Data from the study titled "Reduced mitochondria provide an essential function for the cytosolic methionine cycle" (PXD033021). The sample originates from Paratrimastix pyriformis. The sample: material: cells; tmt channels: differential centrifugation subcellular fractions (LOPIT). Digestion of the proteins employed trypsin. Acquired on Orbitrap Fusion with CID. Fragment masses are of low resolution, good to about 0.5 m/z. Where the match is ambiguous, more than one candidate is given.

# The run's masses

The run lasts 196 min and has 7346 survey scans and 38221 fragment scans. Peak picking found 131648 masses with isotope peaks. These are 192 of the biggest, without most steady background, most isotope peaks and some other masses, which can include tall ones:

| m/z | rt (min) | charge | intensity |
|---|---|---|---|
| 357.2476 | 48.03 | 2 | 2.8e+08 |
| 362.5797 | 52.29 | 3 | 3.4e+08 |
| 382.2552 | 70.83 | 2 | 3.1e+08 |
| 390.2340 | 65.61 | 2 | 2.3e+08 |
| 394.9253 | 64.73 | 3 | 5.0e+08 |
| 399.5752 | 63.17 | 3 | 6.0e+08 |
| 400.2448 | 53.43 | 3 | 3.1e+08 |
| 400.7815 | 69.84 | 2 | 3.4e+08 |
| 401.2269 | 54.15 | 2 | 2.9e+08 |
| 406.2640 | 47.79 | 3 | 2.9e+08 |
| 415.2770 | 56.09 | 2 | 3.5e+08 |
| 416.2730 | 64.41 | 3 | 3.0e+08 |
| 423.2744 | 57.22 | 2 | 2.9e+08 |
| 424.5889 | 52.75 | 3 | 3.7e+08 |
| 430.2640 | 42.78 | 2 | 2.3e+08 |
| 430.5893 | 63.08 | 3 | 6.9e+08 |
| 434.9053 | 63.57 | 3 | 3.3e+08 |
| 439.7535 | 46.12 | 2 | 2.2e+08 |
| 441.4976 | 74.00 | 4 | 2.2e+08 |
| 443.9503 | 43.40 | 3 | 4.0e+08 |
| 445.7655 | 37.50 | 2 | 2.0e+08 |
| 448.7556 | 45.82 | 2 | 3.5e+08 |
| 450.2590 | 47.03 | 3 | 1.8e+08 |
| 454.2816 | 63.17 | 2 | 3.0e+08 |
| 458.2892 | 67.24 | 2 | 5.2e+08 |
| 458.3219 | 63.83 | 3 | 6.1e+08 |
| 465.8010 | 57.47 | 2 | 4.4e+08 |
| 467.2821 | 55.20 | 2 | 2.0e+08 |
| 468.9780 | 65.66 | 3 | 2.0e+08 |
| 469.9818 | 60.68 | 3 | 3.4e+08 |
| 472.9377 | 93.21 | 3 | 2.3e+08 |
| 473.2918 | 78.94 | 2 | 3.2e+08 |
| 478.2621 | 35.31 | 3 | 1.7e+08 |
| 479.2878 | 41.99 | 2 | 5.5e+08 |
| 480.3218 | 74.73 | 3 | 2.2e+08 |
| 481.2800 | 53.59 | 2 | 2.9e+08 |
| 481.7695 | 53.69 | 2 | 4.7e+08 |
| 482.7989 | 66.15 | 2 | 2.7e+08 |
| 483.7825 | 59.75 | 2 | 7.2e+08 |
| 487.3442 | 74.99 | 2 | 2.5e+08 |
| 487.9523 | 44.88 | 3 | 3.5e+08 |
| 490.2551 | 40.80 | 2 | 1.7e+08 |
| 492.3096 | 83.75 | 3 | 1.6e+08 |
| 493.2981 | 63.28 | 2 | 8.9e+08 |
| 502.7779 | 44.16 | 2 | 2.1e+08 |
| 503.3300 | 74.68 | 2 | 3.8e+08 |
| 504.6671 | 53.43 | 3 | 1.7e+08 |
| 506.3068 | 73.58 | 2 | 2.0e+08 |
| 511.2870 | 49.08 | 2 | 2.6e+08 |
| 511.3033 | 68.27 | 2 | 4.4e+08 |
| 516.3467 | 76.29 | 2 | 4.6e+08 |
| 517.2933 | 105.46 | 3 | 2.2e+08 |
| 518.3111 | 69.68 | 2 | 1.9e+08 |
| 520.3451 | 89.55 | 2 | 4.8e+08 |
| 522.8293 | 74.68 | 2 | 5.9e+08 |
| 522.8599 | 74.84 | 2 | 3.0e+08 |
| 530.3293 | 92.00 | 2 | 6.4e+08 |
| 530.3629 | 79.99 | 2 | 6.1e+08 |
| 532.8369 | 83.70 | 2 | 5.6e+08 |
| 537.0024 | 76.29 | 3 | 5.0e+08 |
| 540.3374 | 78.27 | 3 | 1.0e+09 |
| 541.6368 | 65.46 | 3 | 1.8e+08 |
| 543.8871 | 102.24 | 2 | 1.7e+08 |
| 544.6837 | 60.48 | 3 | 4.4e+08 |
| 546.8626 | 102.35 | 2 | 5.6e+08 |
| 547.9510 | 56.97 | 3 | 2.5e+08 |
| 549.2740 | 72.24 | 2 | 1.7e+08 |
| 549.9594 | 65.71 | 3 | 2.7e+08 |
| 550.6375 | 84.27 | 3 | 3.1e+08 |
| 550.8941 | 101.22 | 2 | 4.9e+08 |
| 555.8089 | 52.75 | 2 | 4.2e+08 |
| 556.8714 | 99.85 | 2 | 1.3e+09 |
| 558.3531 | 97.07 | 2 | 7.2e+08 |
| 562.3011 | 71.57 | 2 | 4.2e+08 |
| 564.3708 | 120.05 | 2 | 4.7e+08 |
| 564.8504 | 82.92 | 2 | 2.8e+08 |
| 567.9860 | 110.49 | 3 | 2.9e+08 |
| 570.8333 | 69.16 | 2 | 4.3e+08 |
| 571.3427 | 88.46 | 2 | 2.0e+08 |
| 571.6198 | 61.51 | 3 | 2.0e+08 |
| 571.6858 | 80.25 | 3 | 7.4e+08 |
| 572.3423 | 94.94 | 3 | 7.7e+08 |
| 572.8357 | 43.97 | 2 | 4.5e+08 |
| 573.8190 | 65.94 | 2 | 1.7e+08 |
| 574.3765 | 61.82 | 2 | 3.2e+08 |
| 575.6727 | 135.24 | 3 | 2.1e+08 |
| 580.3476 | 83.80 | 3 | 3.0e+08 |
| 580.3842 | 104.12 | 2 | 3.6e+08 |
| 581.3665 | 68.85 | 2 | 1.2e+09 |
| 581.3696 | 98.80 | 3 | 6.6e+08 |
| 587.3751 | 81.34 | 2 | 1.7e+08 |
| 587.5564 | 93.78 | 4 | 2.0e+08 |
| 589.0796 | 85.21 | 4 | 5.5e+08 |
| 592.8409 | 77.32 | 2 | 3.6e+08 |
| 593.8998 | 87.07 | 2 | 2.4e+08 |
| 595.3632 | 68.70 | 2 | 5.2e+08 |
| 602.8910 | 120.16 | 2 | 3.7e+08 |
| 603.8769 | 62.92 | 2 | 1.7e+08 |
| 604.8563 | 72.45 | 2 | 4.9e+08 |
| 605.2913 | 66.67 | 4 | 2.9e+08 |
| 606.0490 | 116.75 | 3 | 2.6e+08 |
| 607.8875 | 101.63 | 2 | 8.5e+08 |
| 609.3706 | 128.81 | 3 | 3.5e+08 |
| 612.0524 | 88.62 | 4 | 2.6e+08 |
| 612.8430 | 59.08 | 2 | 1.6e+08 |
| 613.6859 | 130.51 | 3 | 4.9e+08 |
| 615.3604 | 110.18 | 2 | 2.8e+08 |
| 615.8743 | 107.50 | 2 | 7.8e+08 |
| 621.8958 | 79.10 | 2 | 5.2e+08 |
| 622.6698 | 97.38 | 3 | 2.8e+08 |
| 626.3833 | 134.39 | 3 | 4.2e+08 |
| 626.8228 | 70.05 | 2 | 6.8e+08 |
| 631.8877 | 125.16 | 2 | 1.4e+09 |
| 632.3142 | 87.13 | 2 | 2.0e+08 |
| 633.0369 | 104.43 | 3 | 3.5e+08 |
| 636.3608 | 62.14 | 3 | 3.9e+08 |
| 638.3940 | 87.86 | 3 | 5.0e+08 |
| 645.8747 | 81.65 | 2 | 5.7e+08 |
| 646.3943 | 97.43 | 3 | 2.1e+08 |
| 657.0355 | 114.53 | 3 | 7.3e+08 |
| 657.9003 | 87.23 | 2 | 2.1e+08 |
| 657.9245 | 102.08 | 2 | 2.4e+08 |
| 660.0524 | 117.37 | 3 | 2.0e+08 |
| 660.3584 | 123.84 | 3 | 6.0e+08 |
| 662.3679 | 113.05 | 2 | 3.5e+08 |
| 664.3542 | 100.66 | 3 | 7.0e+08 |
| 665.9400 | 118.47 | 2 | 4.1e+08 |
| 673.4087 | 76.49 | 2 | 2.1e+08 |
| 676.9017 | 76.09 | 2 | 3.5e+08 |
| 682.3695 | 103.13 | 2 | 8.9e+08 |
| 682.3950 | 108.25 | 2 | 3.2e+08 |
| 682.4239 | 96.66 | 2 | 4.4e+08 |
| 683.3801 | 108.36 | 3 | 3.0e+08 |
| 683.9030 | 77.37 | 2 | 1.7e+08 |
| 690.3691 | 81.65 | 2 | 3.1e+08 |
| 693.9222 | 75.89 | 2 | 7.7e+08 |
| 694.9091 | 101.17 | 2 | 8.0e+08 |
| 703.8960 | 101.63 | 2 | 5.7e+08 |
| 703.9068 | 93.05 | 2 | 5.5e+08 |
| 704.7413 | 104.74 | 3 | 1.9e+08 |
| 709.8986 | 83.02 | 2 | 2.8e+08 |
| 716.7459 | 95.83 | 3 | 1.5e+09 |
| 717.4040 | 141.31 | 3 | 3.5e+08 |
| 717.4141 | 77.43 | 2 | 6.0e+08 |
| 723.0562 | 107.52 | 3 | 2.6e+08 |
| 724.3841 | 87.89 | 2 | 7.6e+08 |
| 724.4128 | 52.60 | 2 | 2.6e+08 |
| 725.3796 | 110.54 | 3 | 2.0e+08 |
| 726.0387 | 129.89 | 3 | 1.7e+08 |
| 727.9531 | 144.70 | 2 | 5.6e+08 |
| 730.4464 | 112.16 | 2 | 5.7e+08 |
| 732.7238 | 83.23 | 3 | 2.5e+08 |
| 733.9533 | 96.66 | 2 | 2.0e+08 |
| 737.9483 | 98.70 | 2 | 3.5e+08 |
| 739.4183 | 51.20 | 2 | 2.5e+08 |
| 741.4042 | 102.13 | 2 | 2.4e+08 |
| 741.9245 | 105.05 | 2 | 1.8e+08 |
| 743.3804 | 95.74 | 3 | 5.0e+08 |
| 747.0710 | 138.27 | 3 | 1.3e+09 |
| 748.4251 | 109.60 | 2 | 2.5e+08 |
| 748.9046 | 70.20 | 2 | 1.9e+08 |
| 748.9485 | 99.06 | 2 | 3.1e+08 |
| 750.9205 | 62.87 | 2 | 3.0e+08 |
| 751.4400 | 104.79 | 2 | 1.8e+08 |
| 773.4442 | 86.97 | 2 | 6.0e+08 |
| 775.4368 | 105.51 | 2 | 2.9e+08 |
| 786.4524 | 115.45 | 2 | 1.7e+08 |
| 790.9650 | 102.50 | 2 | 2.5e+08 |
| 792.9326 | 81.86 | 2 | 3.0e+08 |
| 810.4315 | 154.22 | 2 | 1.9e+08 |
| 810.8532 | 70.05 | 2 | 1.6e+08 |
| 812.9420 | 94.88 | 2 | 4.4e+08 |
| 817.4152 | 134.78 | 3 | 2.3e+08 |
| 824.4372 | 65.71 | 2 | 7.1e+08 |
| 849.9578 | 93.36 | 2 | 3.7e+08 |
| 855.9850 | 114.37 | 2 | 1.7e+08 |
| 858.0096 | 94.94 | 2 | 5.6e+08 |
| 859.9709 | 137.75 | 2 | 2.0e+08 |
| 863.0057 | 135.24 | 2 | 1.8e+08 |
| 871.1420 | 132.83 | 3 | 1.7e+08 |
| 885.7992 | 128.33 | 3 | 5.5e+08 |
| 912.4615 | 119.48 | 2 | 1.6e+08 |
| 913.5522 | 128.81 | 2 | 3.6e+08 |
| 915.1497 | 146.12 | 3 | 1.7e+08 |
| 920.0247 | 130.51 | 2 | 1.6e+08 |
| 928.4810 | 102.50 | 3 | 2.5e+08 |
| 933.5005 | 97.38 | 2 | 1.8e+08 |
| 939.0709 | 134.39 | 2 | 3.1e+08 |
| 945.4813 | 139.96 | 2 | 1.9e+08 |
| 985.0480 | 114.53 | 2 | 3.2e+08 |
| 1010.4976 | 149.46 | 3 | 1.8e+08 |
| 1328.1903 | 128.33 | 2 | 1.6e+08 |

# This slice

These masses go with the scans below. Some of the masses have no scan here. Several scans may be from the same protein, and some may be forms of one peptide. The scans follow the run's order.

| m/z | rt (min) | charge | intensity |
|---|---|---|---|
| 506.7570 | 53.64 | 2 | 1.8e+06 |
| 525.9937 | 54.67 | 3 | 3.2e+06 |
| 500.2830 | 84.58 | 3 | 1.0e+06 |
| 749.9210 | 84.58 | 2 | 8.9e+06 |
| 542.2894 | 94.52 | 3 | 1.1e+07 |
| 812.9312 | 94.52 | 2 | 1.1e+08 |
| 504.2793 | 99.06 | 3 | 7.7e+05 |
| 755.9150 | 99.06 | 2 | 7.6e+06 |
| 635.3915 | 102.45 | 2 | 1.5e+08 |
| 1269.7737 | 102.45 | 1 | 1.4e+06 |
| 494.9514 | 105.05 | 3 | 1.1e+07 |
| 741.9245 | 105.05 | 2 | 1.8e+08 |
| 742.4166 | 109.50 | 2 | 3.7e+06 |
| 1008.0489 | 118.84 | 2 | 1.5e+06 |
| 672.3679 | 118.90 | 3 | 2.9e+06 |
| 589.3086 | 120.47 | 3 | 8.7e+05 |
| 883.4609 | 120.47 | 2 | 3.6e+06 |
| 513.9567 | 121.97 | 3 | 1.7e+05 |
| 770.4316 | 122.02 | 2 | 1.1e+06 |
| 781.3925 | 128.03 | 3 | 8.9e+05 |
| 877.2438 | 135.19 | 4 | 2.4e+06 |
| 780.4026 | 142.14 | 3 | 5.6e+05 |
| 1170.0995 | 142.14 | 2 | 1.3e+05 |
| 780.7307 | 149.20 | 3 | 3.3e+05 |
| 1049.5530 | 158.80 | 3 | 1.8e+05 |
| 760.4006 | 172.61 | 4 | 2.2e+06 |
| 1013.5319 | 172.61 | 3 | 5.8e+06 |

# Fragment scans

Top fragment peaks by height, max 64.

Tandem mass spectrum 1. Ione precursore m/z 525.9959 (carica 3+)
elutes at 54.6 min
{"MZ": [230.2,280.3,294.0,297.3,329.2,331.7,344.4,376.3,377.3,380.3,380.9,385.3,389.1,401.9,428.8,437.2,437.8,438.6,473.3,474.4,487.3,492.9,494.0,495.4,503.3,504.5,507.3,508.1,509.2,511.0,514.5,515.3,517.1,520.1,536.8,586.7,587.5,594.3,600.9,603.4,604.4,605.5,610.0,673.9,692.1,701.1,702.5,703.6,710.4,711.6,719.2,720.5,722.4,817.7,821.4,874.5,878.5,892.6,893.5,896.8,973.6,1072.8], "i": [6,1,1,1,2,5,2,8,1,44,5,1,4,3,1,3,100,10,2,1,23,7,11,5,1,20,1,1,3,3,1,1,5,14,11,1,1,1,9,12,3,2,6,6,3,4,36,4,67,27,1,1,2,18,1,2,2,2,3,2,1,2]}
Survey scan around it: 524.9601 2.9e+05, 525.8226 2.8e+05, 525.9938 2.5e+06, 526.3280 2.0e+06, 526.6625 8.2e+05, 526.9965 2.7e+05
Rank 1: (tmt)-K(tmt)GDDVVQK(tmt) (confidence 99%)
Source protein: Pyruvate:ferredoxin oxidoreductase (PAPYR_12211, A0ABQ8U3W5)
Ion assignments: y1 at 376.3, y1 isotope at 377.3, b3^2 at 380.3, b4^2 at 437.8, b5^2 or y2-17 at 487.3, y7^2 at 495.4, y2 at 504.5, precursor-18^3 at 520.1, b6^2 at 536.8, b7^2 at 600.9, y3 at 603.4, y3 isotope at 604.4, y4 at 702.5, y4 isotope at 703.6, y5 at 817.7

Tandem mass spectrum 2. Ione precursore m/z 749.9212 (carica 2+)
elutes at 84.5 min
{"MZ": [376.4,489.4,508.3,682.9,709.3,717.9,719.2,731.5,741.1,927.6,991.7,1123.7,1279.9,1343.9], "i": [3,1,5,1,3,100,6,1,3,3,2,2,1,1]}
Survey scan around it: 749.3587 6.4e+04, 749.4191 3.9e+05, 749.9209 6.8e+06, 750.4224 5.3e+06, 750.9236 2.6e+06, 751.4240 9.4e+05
Rank 1: (tmt)-YDM(ox)LNQIK(tmt) (confidence 90%)
Source protein: Pyruvate:ferredoxin oxidoreductase (PAPYR_12211, A0ABQ8U3W5)
Ion assignments: y1 at 376.4, y2 at 489.4, b2 at 508.3, y4 at 731.5, precursor-18^2 at 741.1, y6 at 991.7, b7 at 1123.7

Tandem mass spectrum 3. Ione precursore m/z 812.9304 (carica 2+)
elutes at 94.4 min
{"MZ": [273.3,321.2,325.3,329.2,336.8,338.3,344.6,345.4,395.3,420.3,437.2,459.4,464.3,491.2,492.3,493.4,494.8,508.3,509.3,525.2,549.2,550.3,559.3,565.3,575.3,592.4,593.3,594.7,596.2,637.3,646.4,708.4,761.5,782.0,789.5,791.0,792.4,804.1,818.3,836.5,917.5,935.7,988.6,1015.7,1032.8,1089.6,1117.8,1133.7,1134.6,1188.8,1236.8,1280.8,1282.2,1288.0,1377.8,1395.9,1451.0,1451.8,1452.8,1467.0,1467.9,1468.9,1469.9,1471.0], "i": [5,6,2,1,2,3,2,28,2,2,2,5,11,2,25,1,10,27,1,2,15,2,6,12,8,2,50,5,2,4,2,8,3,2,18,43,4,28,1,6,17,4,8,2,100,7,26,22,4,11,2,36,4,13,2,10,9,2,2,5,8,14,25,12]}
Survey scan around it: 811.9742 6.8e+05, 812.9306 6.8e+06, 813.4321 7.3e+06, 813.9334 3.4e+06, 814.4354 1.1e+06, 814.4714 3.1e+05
Rank 1: (tmt)-DFTPVQAEAVYR (confidence 99%)
Source protein: Pyruvate:ferredoxin oxidoreductase (PAPYR_12211, A0ABQ8U3W5)
Ion assignments: y2-17 at 321.2, y2 at 338.3, b1 at 345.4, y3 at 437.2, a2 at 464.3, b2 at 492.3, b2 isotope at 493.4, y4 at 508.3, y4 isotope at 509.3, a3 at 565.3, b3-18 at 575.3, b3 at 593.3, y5 at 637.3, y6 at 708.4, a5 at 761.5, b5 at 789.5, precursor-18^2 at 804.1, y7 at 836.5, b6 at 917.5, y8 at 935.7, b7 at 988.6, y9-17 at 1015.7, y9 at 1032.8, a8 at 1089.6, b8 at 1117.8, y10 at 1133.7, y10 isotope at 1134.6, b9 at 1188.8, y11 at 1280.8, b10 at 1288.0, b11 at 1451.0, b11 isotope at 1451.8

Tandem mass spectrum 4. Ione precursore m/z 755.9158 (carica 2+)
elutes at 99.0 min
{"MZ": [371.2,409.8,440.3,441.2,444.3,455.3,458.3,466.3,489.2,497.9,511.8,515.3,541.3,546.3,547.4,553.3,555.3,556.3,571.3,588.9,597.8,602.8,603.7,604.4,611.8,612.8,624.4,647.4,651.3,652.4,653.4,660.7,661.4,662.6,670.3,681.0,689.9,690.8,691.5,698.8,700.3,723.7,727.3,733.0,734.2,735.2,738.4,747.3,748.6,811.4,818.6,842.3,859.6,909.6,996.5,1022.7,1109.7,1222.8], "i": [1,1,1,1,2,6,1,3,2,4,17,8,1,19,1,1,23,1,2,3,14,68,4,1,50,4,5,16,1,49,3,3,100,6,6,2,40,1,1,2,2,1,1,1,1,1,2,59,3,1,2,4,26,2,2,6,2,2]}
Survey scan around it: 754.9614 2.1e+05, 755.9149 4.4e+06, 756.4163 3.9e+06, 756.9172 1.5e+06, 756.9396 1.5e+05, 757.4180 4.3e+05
Rank 1: (tmt)-TLAHPC(cam)LSLVGN (confidence 99%)
Source protein: Pyruvate:ferredoxin oxidoreductase (PAPYR_12211, A0ABQ8U3W5)
Ion assignments: b2 at 444.3, b7^2 at 511.8, b3 at 515.3, b8^2 at 555.3, y6 or b9-18^2 at 602.8, b9^2 at 611.8, a4 at 624.4, b4 at 652.4, b4 isotope at 653.4, b10^2 at 661.4, b11^2 at 689.9, precursor-18^2 at 747.3, y8 at 859.6, y9 at 996.5, b7 at 1022.7, b8 at 1109.7, b9 at 1222.8

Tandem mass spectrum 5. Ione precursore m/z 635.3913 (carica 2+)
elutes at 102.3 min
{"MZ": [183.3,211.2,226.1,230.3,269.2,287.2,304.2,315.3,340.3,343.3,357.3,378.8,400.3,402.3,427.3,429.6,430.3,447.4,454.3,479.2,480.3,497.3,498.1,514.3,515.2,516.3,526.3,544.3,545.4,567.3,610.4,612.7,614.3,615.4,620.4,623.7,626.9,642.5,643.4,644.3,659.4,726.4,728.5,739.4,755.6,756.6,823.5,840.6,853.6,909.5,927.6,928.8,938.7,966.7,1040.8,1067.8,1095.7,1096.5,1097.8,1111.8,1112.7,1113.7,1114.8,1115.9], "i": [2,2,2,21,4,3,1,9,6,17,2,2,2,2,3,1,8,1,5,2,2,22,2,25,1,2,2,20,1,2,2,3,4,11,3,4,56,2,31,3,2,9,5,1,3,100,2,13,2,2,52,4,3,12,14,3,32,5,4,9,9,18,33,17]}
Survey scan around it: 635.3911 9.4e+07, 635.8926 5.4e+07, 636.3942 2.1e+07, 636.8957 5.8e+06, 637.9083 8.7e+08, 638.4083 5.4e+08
Rank 1: (tmt)-LSNVLPIER (confidence 99%)
Source protein: Pyruvate:ferredoxin oxidoreductase (PAPYR_12211, A0ABQ8U3W5)
Ion assignments: y2-17 at 287.2, y2 at 304.2, a1 at 315.3, b1 at 343.3, b2 at 430.3, y4-17 at 497.3, y4-17 isotope at 498.1, y4 at 514.3, y4 isotope at 515.2, a3 at 516.3, b3 at 544.3, b3 isotope at 545.4, y5-17 at 610.4, a4 at 615.4, b4 at 643.4, b4 isotope at 644.3, y6 at 726.4, a5 at 728.5, b5 at 756.6, y7 at 840.6, b6 at 853.6, y8 at 927.6, a7 at 938.7, b7 at 966.7, a8 at 1067.8, b8 at 1095.7

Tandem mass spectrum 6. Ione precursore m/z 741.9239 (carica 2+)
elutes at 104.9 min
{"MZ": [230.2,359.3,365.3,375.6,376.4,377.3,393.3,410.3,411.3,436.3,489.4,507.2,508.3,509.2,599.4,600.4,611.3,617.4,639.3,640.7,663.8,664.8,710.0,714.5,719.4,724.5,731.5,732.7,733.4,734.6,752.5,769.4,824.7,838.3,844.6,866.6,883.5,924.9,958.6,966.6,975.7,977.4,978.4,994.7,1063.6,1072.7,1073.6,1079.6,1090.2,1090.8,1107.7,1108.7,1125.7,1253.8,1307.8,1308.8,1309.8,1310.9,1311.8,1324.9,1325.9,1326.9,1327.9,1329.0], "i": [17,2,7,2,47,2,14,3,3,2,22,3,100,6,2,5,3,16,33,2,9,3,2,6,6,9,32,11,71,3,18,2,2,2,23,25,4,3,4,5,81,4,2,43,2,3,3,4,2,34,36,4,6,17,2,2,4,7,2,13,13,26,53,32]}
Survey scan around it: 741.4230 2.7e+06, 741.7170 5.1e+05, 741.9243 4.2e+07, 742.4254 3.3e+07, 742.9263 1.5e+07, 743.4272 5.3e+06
Against scan 2, this peptide measures about 15.99 Da lighter. The peaks in common include scan 2's b2, y1, y2 and y4. Shifted by that mass: scan 2's b7 to 1107.7, y6 to 975.7.
Rank 1: (tmt)-YDMLNQIK(tmt) (confidence 99%)
Source protein: Pyruvate:ferredoxin oxidoreductase (PAPYR_12211, A0ABQ8U3W5)
Ion assignments: a1 at 365.3, y1 at 376.4, y1 isotope at 377.3, b1 at 393.3, y2 at 489.4, b2 at 508.3, b2 isotope at 509.2, y3-18 at 599.4, y3-17 at 600.4, a3 at 611.3, y3 at 617.4, b3 at 639.3, y4-17 at 714.5, a4 at 724.5, y4 at 731.5, precursor-18^2 at 733.4, b4 at 752.5, y5 at 844.6, b5 at 866.6, y6-17 at 958.6, a6 at 966.6, y6 at 975.7, b6 at 994.7, y7-18 at 1072.7, a7 at 1079.6, y7 at 1090.8, b7 at 1107.7, b7 isotope at 1108.7

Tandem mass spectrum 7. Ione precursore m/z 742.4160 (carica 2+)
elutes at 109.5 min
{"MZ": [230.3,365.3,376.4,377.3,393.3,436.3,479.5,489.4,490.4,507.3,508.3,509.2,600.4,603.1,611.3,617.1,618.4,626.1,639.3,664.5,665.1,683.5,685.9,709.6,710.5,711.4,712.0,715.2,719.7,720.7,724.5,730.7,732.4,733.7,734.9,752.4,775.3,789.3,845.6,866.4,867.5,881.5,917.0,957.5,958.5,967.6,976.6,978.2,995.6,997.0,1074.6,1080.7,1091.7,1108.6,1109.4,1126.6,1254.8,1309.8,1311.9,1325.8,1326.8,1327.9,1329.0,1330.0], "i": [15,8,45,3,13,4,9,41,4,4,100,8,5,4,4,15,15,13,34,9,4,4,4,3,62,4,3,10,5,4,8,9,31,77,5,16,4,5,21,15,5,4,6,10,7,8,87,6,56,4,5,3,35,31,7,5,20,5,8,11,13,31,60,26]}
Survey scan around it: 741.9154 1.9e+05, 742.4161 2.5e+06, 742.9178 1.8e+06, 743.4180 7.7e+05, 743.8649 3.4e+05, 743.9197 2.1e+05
Against scan 6, this peptide measures about 0.98 Da heavier. Recurring here: scan 6's b1, b2, b3, b4, b5, y1 and y2.
Rank 1: (tmt)-YDMLNQ(deam)IK(tmt) (confidence 95%) / (tmt)-YDMLN(deam)QIK(tmt) (confidence 5%)
The fragments leave the site open.
Source protein: Pyruvate:ferredoxin oxidoreductase (PAPYR_12211, A0ABQ8U3W5)
Ion assignments under the best match: a1 at 365.3, y1 at 376.4, y1 isotope at 377.3, b1 at 393.3, y2 at 489.4, b2 at 508.3, b2 isotope at 509.2, y3-18 at 600.4, a3 at 611.3, y3 at 618.4, b3 at 639.3, a4 at 724.5, y4 at 732.4, precursor-18^2 at 733.7, b4 at 752.4, y5 at 845.6, b5 at 866.4, b5 isotope at 867.5, a6 at 967.6, y6 at 976.6, b6 at 995.6, y7-17 at 1074.6, y7 at 1091.7, b7 at 1108.6

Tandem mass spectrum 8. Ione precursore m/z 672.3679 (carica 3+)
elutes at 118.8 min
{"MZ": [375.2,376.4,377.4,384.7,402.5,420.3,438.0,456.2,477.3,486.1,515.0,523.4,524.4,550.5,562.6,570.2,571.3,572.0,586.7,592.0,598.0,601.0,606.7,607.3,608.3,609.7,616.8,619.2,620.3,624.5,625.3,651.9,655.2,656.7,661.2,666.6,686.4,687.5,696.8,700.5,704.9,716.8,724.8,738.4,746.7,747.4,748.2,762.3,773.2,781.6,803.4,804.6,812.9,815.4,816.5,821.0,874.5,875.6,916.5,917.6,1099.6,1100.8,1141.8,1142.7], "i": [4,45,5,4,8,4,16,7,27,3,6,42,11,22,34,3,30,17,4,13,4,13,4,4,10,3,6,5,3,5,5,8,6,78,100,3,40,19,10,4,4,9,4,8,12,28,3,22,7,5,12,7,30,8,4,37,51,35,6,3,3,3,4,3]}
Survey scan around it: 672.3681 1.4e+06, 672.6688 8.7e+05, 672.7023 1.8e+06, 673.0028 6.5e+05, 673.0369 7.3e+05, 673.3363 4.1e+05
Rank 1: (tmt)-ETPVFAPGATEYFK(tmt) (confidence 99%)
Source protein: Pyruvate:ferredoxin oxidoreductase (PAPYR_12211, A0ABQ8U3W5)
Ion assignments: y1 at 376.4, y1 isotope at 377.4, b7-18^2 at 477.3, y2 at 523.4, y2 isotope at 524.4, b9^2 at 550.5, y8^2 at 571.3, b10-18^2 at 592.0, b10^2 at 601.0, b11-18^2 at 656.7, y3 at 686.4, y3 isotope at 687.5, b12-18^2 or b12-17^2 at 738.4, b12^2 at 747.4, b5 at 803.4, b5 isotope at 804.6, y4 at 815.4, y4 isotope at 816.5, b6 at 874.5, b6 isotope at 875.6, y5 at 916.5, y5 isotope at 917.6, b9 at 1099.6, y8 at 1141.8, y8 isotope at 1142.7

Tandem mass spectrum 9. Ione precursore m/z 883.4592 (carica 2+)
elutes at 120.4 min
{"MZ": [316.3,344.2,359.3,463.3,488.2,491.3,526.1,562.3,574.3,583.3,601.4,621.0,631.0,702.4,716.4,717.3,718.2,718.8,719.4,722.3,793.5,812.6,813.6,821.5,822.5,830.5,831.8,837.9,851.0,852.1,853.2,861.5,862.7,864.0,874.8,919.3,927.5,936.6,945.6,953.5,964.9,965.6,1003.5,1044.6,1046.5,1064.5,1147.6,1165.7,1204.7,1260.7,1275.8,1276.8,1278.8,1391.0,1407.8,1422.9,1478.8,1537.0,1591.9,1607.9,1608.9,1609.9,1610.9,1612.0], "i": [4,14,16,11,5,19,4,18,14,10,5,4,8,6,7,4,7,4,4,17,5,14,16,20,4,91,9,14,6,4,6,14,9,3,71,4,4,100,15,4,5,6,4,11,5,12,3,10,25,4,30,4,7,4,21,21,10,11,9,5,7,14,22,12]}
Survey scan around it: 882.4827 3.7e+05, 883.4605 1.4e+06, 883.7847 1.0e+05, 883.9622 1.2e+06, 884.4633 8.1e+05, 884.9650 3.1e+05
Rank 1: (tmt)-NFAC(cam)VDQTLEALR (confidence 99%)
Source protein: Pyruvate:ferredoxin oxidoreductase (PAPYR_12211, A0ABQ8U3W5)
Ion assignments: a1 at 316.3, b1 at 344.2, y3 at 359.3, a2 at 463.3, y4 at 488.2, b2 at 491.3, b3 at 562.3, y5 at 601.4, y6 at 702.4, b4 at 722.3, a5 at 793.5, y7-18 at 812.6, y7-17 at 813.6, b5 at 821.5, b5 isotope at 822.5, y7 at 830.5, precursor-18^2 at 874.8, y8-18 at 927.5, b6 at 936.6, y8 at 945.6, y9 at 1044.6, b7-18 at 1046.5, b7 at 1064.5, b8-18 at 1147.6, b8 at 1165.7, y10 at 1204.7, b9-18 at 1260.7, y11 at 1275.8, y11 isotope at 1276.8, b9 at 1278.8, b10 at 1407.8, y12 at 1422.9, b11 at 1478.8, b12 at 1591.9

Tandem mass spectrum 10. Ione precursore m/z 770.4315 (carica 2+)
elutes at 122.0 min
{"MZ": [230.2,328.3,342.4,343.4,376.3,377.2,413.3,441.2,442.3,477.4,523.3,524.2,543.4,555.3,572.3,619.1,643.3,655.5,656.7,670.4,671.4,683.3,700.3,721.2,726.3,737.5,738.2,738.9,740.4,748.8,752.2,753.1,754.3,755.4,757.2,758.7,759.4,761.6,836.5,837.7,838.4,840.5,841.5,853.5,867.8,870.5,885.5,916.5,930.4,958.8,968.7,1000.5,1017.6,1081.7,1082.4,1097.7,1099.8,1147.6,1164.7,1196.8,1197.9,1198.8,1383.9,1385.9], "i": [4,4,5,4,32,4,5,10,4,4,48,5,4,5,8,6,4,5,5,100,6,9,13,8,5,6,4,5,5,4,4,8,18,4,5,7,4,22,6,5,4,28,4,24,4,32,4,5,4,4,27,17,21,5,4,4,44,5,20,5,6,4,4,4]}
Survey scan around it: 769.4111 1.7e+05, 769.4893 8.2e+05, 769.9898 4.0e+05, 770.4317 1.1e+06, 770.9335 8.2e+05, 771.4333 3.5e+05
Rank 1: INNVMQAVFFK(tmt) (confidence 99%)
Source protein: Pyruvate:ferredoxin oxidoreductase (PAPYR_12211, A0ABQ8U3W5)
Ion assignments: b3 at 342.4, y1 at 376.3, y1 isotope at 377.2, a4 at 413.3, b4 at 441.2, b4 isotope at 442.3, y2 at 523.3, y2 isotope at 524.2, b5-17 at 555.3, b5 at 572.3, y3 at 670.4, y3 isotope at 671.4, b6-17 at 683.3, b6 at 700.3, b7-17 at 754.3, b7-17 isotope at 755.4, precursor-18^2 at 761.6, y5 at 840.5, y5 isotope at 841.5, b8-17 at 853.5, b8 at 870.5, y6 at 968.7, b9-17 at 1000.5, b9 at 1017.6, y7 at 1099.8, b10-17 at 1147.6, b10 at 1164.7

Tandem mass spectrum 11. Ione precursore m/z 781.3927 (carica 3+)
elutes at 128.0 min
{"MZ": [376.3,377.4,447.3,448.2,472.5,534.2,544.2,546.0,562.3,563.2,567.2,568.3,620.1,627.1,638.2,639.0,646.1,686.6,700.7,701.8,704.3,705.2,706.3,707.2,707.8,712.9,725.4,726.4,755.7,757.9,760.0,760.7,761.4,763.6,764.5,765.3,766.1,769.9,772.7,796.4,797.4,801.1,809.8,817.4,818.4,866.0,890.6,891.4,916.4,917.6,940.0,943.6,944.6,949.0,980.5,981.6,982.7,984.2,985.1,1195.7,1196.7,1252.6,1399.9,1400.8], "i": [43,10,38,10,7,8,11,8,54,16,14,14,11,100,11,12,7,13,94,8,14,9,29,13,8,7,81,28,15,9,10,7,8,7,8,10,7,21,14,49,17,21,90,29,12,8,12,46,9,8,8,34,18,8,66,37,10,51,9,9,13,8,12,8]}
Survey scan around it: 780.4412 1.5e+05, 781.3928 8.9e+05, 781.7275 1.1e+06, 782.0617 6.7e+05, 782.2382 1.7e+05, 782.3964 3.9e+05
Rank 1: (tmt)-DETELYSQGFFAYDAK(tmt) (confidence 99%)
Source protein: Pyruvate:ferredoxin oxidoreductase (PAPYR_12211, A0ABQ8U3W5)
Ion assignments: y1 at 376.3, y1 isotope at 377.4, y2 at 447.3, y2 isotope at 448.2, y6^2 at 472.5, y7^2 at 546.0, y3 at 562.3, y3 isotope at 563.2, b9^2 at 627.1, b10^2 at 700.7, b4 at 704.3, y4 at 725.4, y4 isotope at 726.4, y11^2 at 763.6, y5 at 796.4, y5 isotope at 797.4, b12^2 at 809.8, b5 at 817.4, b5 isotope at 818.4, y6 at 943.6, y6 isotope at 944.6, b6 at 980.5, b6 isotope at 981.6, b15^2 at 984.2, b8 at 1195.7, b9 at 1252.6

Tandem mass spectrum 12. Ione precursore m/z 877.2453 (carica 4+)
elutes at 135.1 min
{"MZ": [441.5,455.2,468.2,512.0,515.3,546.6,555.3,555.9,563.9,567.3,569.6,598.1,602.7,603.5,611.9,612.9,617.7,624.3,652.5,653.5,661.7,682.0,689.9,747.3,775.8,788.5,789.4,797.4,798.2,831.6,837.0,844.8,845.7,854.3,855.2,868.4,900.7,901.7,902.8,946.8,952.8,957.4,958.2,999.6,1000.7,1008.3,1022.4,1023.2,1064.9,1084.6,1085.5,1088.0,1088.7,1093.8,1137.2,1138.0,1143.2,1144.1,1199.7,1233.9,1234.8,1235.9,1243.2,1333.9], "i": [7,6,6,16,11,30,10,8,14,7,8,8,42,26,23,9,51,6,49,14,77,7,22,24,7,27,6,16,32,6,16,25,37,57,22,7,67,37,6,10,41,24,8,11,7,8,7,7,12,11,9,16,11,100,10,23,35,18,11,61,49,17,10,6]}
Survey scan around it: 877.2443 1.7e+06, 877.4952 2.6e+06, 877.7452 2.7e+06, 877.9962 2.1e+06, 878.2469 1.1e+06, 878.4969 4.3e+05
Compared with scan 4, the neutral mass is about 1995.14 Da heavier. Shared peaks include scan 4's b4, b7^2, b8^2, b9^2, b10^2 and b11^2.
Rank 1: (tmt)-TLAHPC(cam)LSLVGNTLPVSALVPHVGGALPTATGR (confidence 99%)
Source protein: Pyruvate:ferredoxin oxidoreductase (PAPYR_12211, A0ABQ8U3W5)
Ion assignments: b7^2 at 512.0, b8^2 at 555.3, y6 at 602.7, b9^2 at 611.9, y13^2 at 617.7, b4 at 652.5, b4 isotope at 653.5, b10^2 at 661.7, b11^2 at 689.9, b12^2 at 747.3, b22^3 at 837.0, b14^2 at 854.3, y10 or y19^2 at 900.7, y20^2 at 957.4, y11 at 999.6, y11 isotope at 1000.7, b18-18^2 at 1022.4, y22^2 at 1064.9, b19^2 at 1088.0, b20^2 at 1137.2, y13 at 1233.9, y13 isotope at 1234.8, y26^2 at 1243.2

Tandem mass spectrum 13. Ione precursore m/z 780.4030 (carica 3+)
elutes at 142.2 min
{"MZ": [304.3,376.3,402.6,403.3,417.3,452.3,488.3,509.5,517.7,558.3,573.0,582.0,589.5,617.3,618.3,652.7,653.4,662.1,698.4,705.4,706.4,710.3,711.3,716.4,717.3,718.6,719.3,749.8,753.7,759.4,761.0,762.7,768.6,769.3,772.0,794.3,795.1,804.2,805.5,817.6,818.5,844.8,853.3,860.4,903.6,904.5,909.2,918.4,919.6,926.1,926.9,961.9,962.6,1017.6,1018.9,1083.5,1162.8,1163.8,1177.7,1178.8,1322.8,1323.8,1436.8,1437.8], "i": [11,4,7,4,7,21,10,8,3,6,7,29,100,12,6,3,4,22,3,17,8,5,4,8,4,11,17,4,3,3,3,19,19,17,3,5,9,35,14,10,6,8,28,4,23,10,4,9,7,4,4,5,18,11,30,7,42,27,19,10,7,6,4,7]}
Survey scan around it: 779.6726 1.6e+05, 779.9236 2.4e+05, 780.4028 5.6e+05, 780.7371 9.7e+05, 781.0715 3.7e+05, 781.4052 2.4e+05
Rank 1: (tmt)-DGGVFVVNC(cam)PFTTVEALER (confidence 99%)
Source protein: Pyruvate:ferredoxin oxidoreductase (PAPYR_12211, A0ABQ8U3W5)
Ion assignments: y2 at 304.3, y3 at 417.3, b7^2 at 452.3, y4 at 488.3, b4 at 558.3, y10-18^2 at 573.0, y10^2 at 582.0, b9^2 at 589.5, y5 at 617.3, y5 isotope at 618.3, y11^2 at 662.1, y6-18 at 698.4, b5 at 705.4, b5 isotope at 706.4, y6 at 716.4, y6 isotope at 717.3, y12^2 at 719.3, y13^2 at 768.6, y7 at 817.6, y7 isotope at 818.5, b14-18^2 at 853.3, b7 at 903.6, b7 isotope at 904.5, y8 at 918.4, b8 at 1017.6, b17^2 at 1018.9, y10 at 1162.8, y10 isotope at 1163.8, b9 at 1177.7, b9 isotope at 1178.8, y11 at 1322.8, y11 isotope at 1323.8, y12 at 1436.8

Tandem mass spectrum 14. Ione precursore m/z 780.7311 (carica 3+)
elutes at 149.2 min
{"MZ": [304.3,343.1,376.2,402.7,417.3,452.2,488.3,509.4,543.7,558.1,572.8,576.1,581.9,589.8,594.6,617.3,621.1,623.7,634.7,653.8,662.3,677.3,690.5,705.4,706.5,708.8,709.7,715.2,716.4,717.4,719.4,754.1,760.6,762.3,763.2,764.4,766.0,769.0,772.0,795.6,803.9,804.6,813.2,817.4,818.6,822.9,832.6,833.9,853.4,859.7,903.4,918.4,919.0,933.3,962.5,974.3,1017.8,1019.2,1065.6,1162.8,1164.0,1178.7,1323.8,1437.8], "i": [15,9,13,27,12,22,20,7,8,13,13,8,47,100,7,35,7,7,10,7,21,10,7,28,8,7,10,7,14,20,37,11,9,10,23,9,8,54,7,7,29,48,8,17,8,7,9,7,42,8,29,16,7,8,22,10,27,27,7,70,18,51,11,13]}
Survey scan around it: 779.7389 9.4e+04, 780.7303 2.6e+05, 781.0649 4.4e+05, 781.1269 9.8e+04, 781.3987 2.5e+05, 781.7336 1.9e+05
Compared with scan 13, this peptide measures about 0.98 Da heavier. Recurring here: that scan's y6, y7, y8, y10, y10^2, y11^2, y12^2 and y13^2.
Rank 1: (tmt)-DGGVFVVN(deam)C(cam)PFTTVEALER (confidence 99%)
Source protein: Pyruvate:ferredoxin oxidoreductase (PAPYR_12211, A0ABQ8U3W5)
Ion assignments: y2 at 304.3, y3 at 417.3, y4 at 488.3, y10^2 at 581.9, b9^2 at 589.8, y5 at 617.3, y11^2 at 662.3, a5 at 677.3, b5 at 705.4, b5 isotope at 706.5, y6 at 716.4, y12^2 at 719.4, b12^2 at 762.3, y13^2 at 769.0, b13-18^2 at 803.9, b6 at 804.6, b13^2 at 813.2, y7 at 817.4, b14-18^2 at 853.4, b7 at 903.4, y8 at 918.4, b16^2 at 962.5, b17^2 at 1019.2, y9 at 1065.6, y10 at 1162.8, y10 isotope at 1164.0, b9 at 1178.7, y12 at 1437.8

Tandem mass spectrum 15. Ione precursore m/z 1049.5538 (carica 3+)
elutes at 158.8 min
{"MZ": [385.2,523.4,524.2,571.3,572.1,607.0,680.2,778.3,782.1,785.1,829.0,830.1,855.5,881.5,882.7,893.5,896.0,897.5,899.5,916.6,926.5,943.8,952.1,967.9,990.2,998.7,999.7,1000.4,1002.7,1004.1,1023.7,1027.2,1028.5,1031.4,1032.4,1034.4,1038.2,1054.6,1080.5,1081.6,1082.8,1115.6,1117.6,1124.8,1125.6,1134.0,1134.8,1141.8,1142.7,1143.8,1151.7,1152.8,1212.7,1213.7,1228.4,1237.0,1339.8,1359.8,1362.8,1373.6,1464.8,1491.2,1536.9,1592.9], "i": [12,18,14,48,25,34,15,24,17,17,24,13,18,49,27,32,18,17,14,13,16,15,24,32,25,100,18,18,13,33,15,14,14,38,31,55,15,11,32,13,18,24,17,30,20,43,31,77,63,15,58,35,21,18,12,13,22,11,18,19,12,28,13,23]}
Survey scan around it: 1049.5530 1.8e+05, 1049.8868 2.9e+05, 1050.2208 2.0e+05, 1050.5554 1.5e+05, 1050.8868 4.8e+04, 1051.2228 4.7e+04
Against scan 8, this peptide measures about 1131.56 Da heavier. Shared peaks include that scan's y2, y5, y8 and y8^2.
Rank 1: QIEVPAGWAQAPLETPVFAPGATEYFK(tmt) (confidence 90%)
Source protein: Pyruvate:ferredoxin oxidoreductase (PAPYR_12211, A0ABQ8U3W5)
Ion assignments: y2 at 523.4, y8^2 at 571.3, y9^2 at 607.0, y13^2 at 829.0, b8 at 881.5, b8 isotope at 882.7, y14^2 at 893.5, y5-17 at 899.5, y5 at 916.6, b18^2 at 967.9, y16^2 at 998.7, y17^2 at 1034.4, b10 or b21^2 at 1080.5, y19^2 at 1134.0, y8 at 1141.8, y8 isotope at 1142.7, b11 at 1151.7, b11 isotope at 1152.8, y9 at 1212.7, y9 isotope at 1213.7, y10 at 1359.8

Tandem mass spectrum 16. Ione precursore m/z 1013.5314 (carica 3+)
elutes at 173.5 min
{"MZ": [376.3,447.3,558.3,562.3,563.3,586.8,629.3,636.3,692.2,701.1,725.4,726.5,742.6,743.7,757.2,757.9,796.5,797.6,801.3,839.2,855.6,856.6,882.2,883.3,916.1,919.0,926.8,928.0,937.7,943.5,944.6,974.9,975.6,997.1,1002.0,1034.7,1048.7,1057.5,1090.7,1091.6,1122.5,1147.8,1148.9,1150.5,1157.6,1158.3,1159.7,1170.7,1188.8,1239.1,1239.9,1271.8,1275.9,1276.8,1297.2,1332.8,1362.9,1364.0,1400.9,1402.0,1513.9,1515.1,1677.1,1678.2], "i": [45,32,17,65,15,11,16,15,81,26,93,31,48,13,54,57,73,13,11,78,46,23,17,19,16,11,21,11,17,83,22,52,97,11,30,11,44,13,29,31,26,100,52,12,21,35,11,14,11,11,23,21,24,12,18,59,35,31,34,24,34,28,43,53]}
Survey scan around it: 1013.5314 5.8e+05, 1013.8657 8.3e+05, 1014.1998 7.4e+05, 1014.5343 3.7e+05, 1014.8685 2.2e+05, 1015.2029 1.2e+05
Compared with scan 11, this peptide measures about 696.42 Da heavier. The peaks in common include scan 11's y1, y2, y3, y4, y5 and y6. Shifted by that mass, divided by the ion's charge: scan 11's b4 to 1400.9 (b11 here), b5 to 1513.9 (b12 here), b6 to 1677.1 (b13 here), b9^2 to 974.9 (b16^2 here), b10^2 to 1048.7 (b17^2 here).
Rank 1: (tmt)-NTIAIIADETELYSQGFFAYDAK(tmt) (confidence 99%)
Source protein: Pyruvate:ferredoxin oxidoreductase (PAPYR_12211, A0ABQ8U3W5)
Ion assignments: y1 at 376.3, y2 at 447.3, b3 at 558.3, y3 at 562.3, y3 isotope at 563.3, b4 at 629.3, b11-18^2 at 692.2, b11^2 at 701.1, y4 at 725.4, y4 isotope at 726.5, b5 at 742.6, b5 isotope at 743.7, b12^2 at 757.9, y5 at 796.5, y5 isotope at 797.6, b13^2 at 839.2, b6 at 855.6, b6 isotope at 856.6, b7 at 926.8, b7 isotope at 928.0, b15-18^2 at 937.7, y6 at 943.5, y6 isotope at 944.6, b16^2 at 974.9, b17^2 at 1048.7, y16^2 at 1057.5, y7 at 1090.7, b18^2 at 1122.5, y8 at 1147.8, y8 isotope at 1148.9, b19^2 at 1157.6, b9 at 1170.7, b20^2 at 1239.1, b10 at 1271.8, y9 at 1275.9, y9 isotope at 1276.8, y10 at 1362.9, y10 isotope at 1364.0, b11 at 1400.9, b11 isotope at 1402.0, b12 at 1513.9, b12 isotope at 1515.1, b13 at 1677.1, b13 isotope at 1678.2

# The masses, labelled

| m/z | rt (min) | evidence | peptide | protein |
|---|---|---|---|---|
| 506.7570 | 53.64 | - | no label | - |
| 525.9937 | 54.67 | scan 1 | (tmt)-K(tmt)GDDVVQK(tmt) | Pyruvate:ferredoxin oxidoreductase (A0ABQ8U3W5) |
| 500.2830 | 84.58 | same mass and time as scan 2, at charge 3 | (tmt)-YDM(ox)LNQIK(tmt) | Pyruvate:ferredoxin oxidoreductase (A0ABQ8U3W5) |
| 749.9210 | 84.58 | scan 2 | (tmt)-YDM(ox)LNQIK(tmt) | Pyruvate:ferredoxin oxidoreductase (A0ABQ8U3W5) |
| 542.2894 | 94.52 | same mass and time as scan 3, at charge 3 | (tmt)-DFTPVQAEAVYR | Pyruvate:ferredoxin oxidoreductase (A0ABQ8U3W5) |
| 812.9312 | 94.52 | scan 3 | (tmt)-DFTPVQAEAVYR | Pyruvate:ferredoxin oxidoreductase (A0ABQ8U3W5) |
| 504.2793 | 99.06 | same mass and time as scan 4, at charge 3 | (tmt)-TLAHPC(cam)LSLVGN | Pyruvate:ferredoxin oxidoreductase (A0ABQ8U3W5) |
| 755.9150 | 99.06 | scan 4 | (tmt)-TLAHPC(cam)LSLVGN | Pyruvate:ferredoxin oxidoreductase (A0ABQ8U3W5) |
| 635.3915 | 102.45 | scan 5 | (tmt)-LSNVLPIER | Pyruvate:ferredoxin oxidoreductase (A0ABQ8U3W5) |
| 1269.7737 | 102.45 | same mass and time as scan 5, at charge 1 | (tmt)-LSNVLPIER | Pyruvate:ferredoxin oxidoreductase (A0ABQ8U3W5) |
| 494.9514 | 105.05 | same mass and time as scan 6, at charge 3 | (tmt)-YDMLNQIK(tmt) | Pyruvate:ferredoxin oxidoreductase (A0ABQ8U3W5) |
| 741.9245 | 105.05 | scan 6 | (tmt)-YDMLNQIK(tmt) | Pyruvate:ferredoxin oxidoreductase (A0ABQ8U3W5) |
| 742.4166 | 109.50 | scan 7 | (tmt)-YDMLNQ(deam)IK(tmt) (site uncertain) | Pyruvate:ferredoxin oxidoreductase (A0ABQ8U3W5) |
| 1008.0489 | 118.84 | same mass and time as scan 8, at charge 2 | (tmt)-ETPVFAPGATEYFK(tmt) | Pyruvate:ferredoxin oxidoreductase (A0ABQ8U3W5) |
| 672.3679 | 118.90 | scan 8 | (tmt)-ETPVFAPGATEYFK(tmt) | Pyruvate:ferredoxin oxidoreductase (A0ABQ8U3W5) |
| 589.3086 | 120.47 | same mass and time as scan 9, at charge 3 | (tmt)-NFAC(cam)VDQTLEALR | Pyruvate:ferredoxin oxidoreductase (A0ABQ8U3W5) |
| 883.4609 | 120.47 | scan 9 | (tmt)-NFAC(cam)VDQTLEALR | Pyruvate:ferredoxin oxidoreductase (A0ABQ8U3W5) |
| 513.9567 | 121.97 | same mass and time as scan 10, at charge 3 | INNVMQAVFFK(tmt) | Pyruvate:ferredoxin oxidoreductase (A0ABQ8U3W5) |
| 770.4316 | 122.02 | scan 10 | INNVMQAVFFK(tmt) | Pyruvate:ferredoxin oxidoreductase (A0ABQ8U3W5) |
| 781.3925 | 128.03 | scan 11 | (tmt)-DETELYSQGFFAYDAK(tmt) | Pyruvate:ferredoxin oxidoreductase (A0ABQ8U3W5) |
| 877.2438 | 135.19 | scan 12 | (tmt)-TLAHPC(cam)LSLVGNTLPVSALVPHVGGALPTATGR | Pyruvate:ferredoxin oxidoreductase (A0ABQ8U3W5) |
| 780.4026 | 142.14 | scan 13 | (tmt)-DGGVFVVNC(cam)PFTTVEALER | Pyruvate:ferredoxin oxidoreductase (A0ABQ8U3W5) |
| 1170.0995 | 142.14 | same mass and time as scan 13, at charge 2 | (tmt)-DGGVFVVNC(cam)PFTTVEALER | Pyruvate:ferredoxin oxidoreductase (A0ABQ8U3W5) |
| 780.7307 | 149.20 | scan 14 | (tmt)-DGGVFVVN(deam)C(cam)PFTTVEALER | Pyruvate:ferredoxin oxidoreductase (A0ABQ8U3W5) |
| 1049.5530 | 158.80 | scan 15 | QIEVPAGWAQAPLETPVFAPGATEYFK(tmt) | Pyruvate:ferredoxin oxidoreductase (A0ABQ8U3W5) |
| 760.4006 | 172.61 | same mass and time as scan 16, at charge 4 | (tmt)-NTIAIIADETELYSQGFFAYDAK(tmt) | Pyruvate:ferredoxin oxidoreductase (A0ABQ8U3W5) |
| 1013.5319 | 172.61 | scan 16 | (tmt)-NTIAIIADETELYSQGFFAYDAK(tmt) | Pyruvate:ferredoxin oxidoreductase (A0ABQ8U3W5) |

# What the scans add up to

- Scans 1, 2, 3, 4, 5, 6, 7, 8, 9, 10, 11, 12, 13, 14, 15 and 16: 13 peptides of Pyruvate:ferredoxin oxidoreductase (PAPYR_12211, A0ABQ8U3W5). These scans cover residues 1082-1093, 1151-1173, 1213-1239, 1274-1293 and 1309-1389 of its 1870 residues.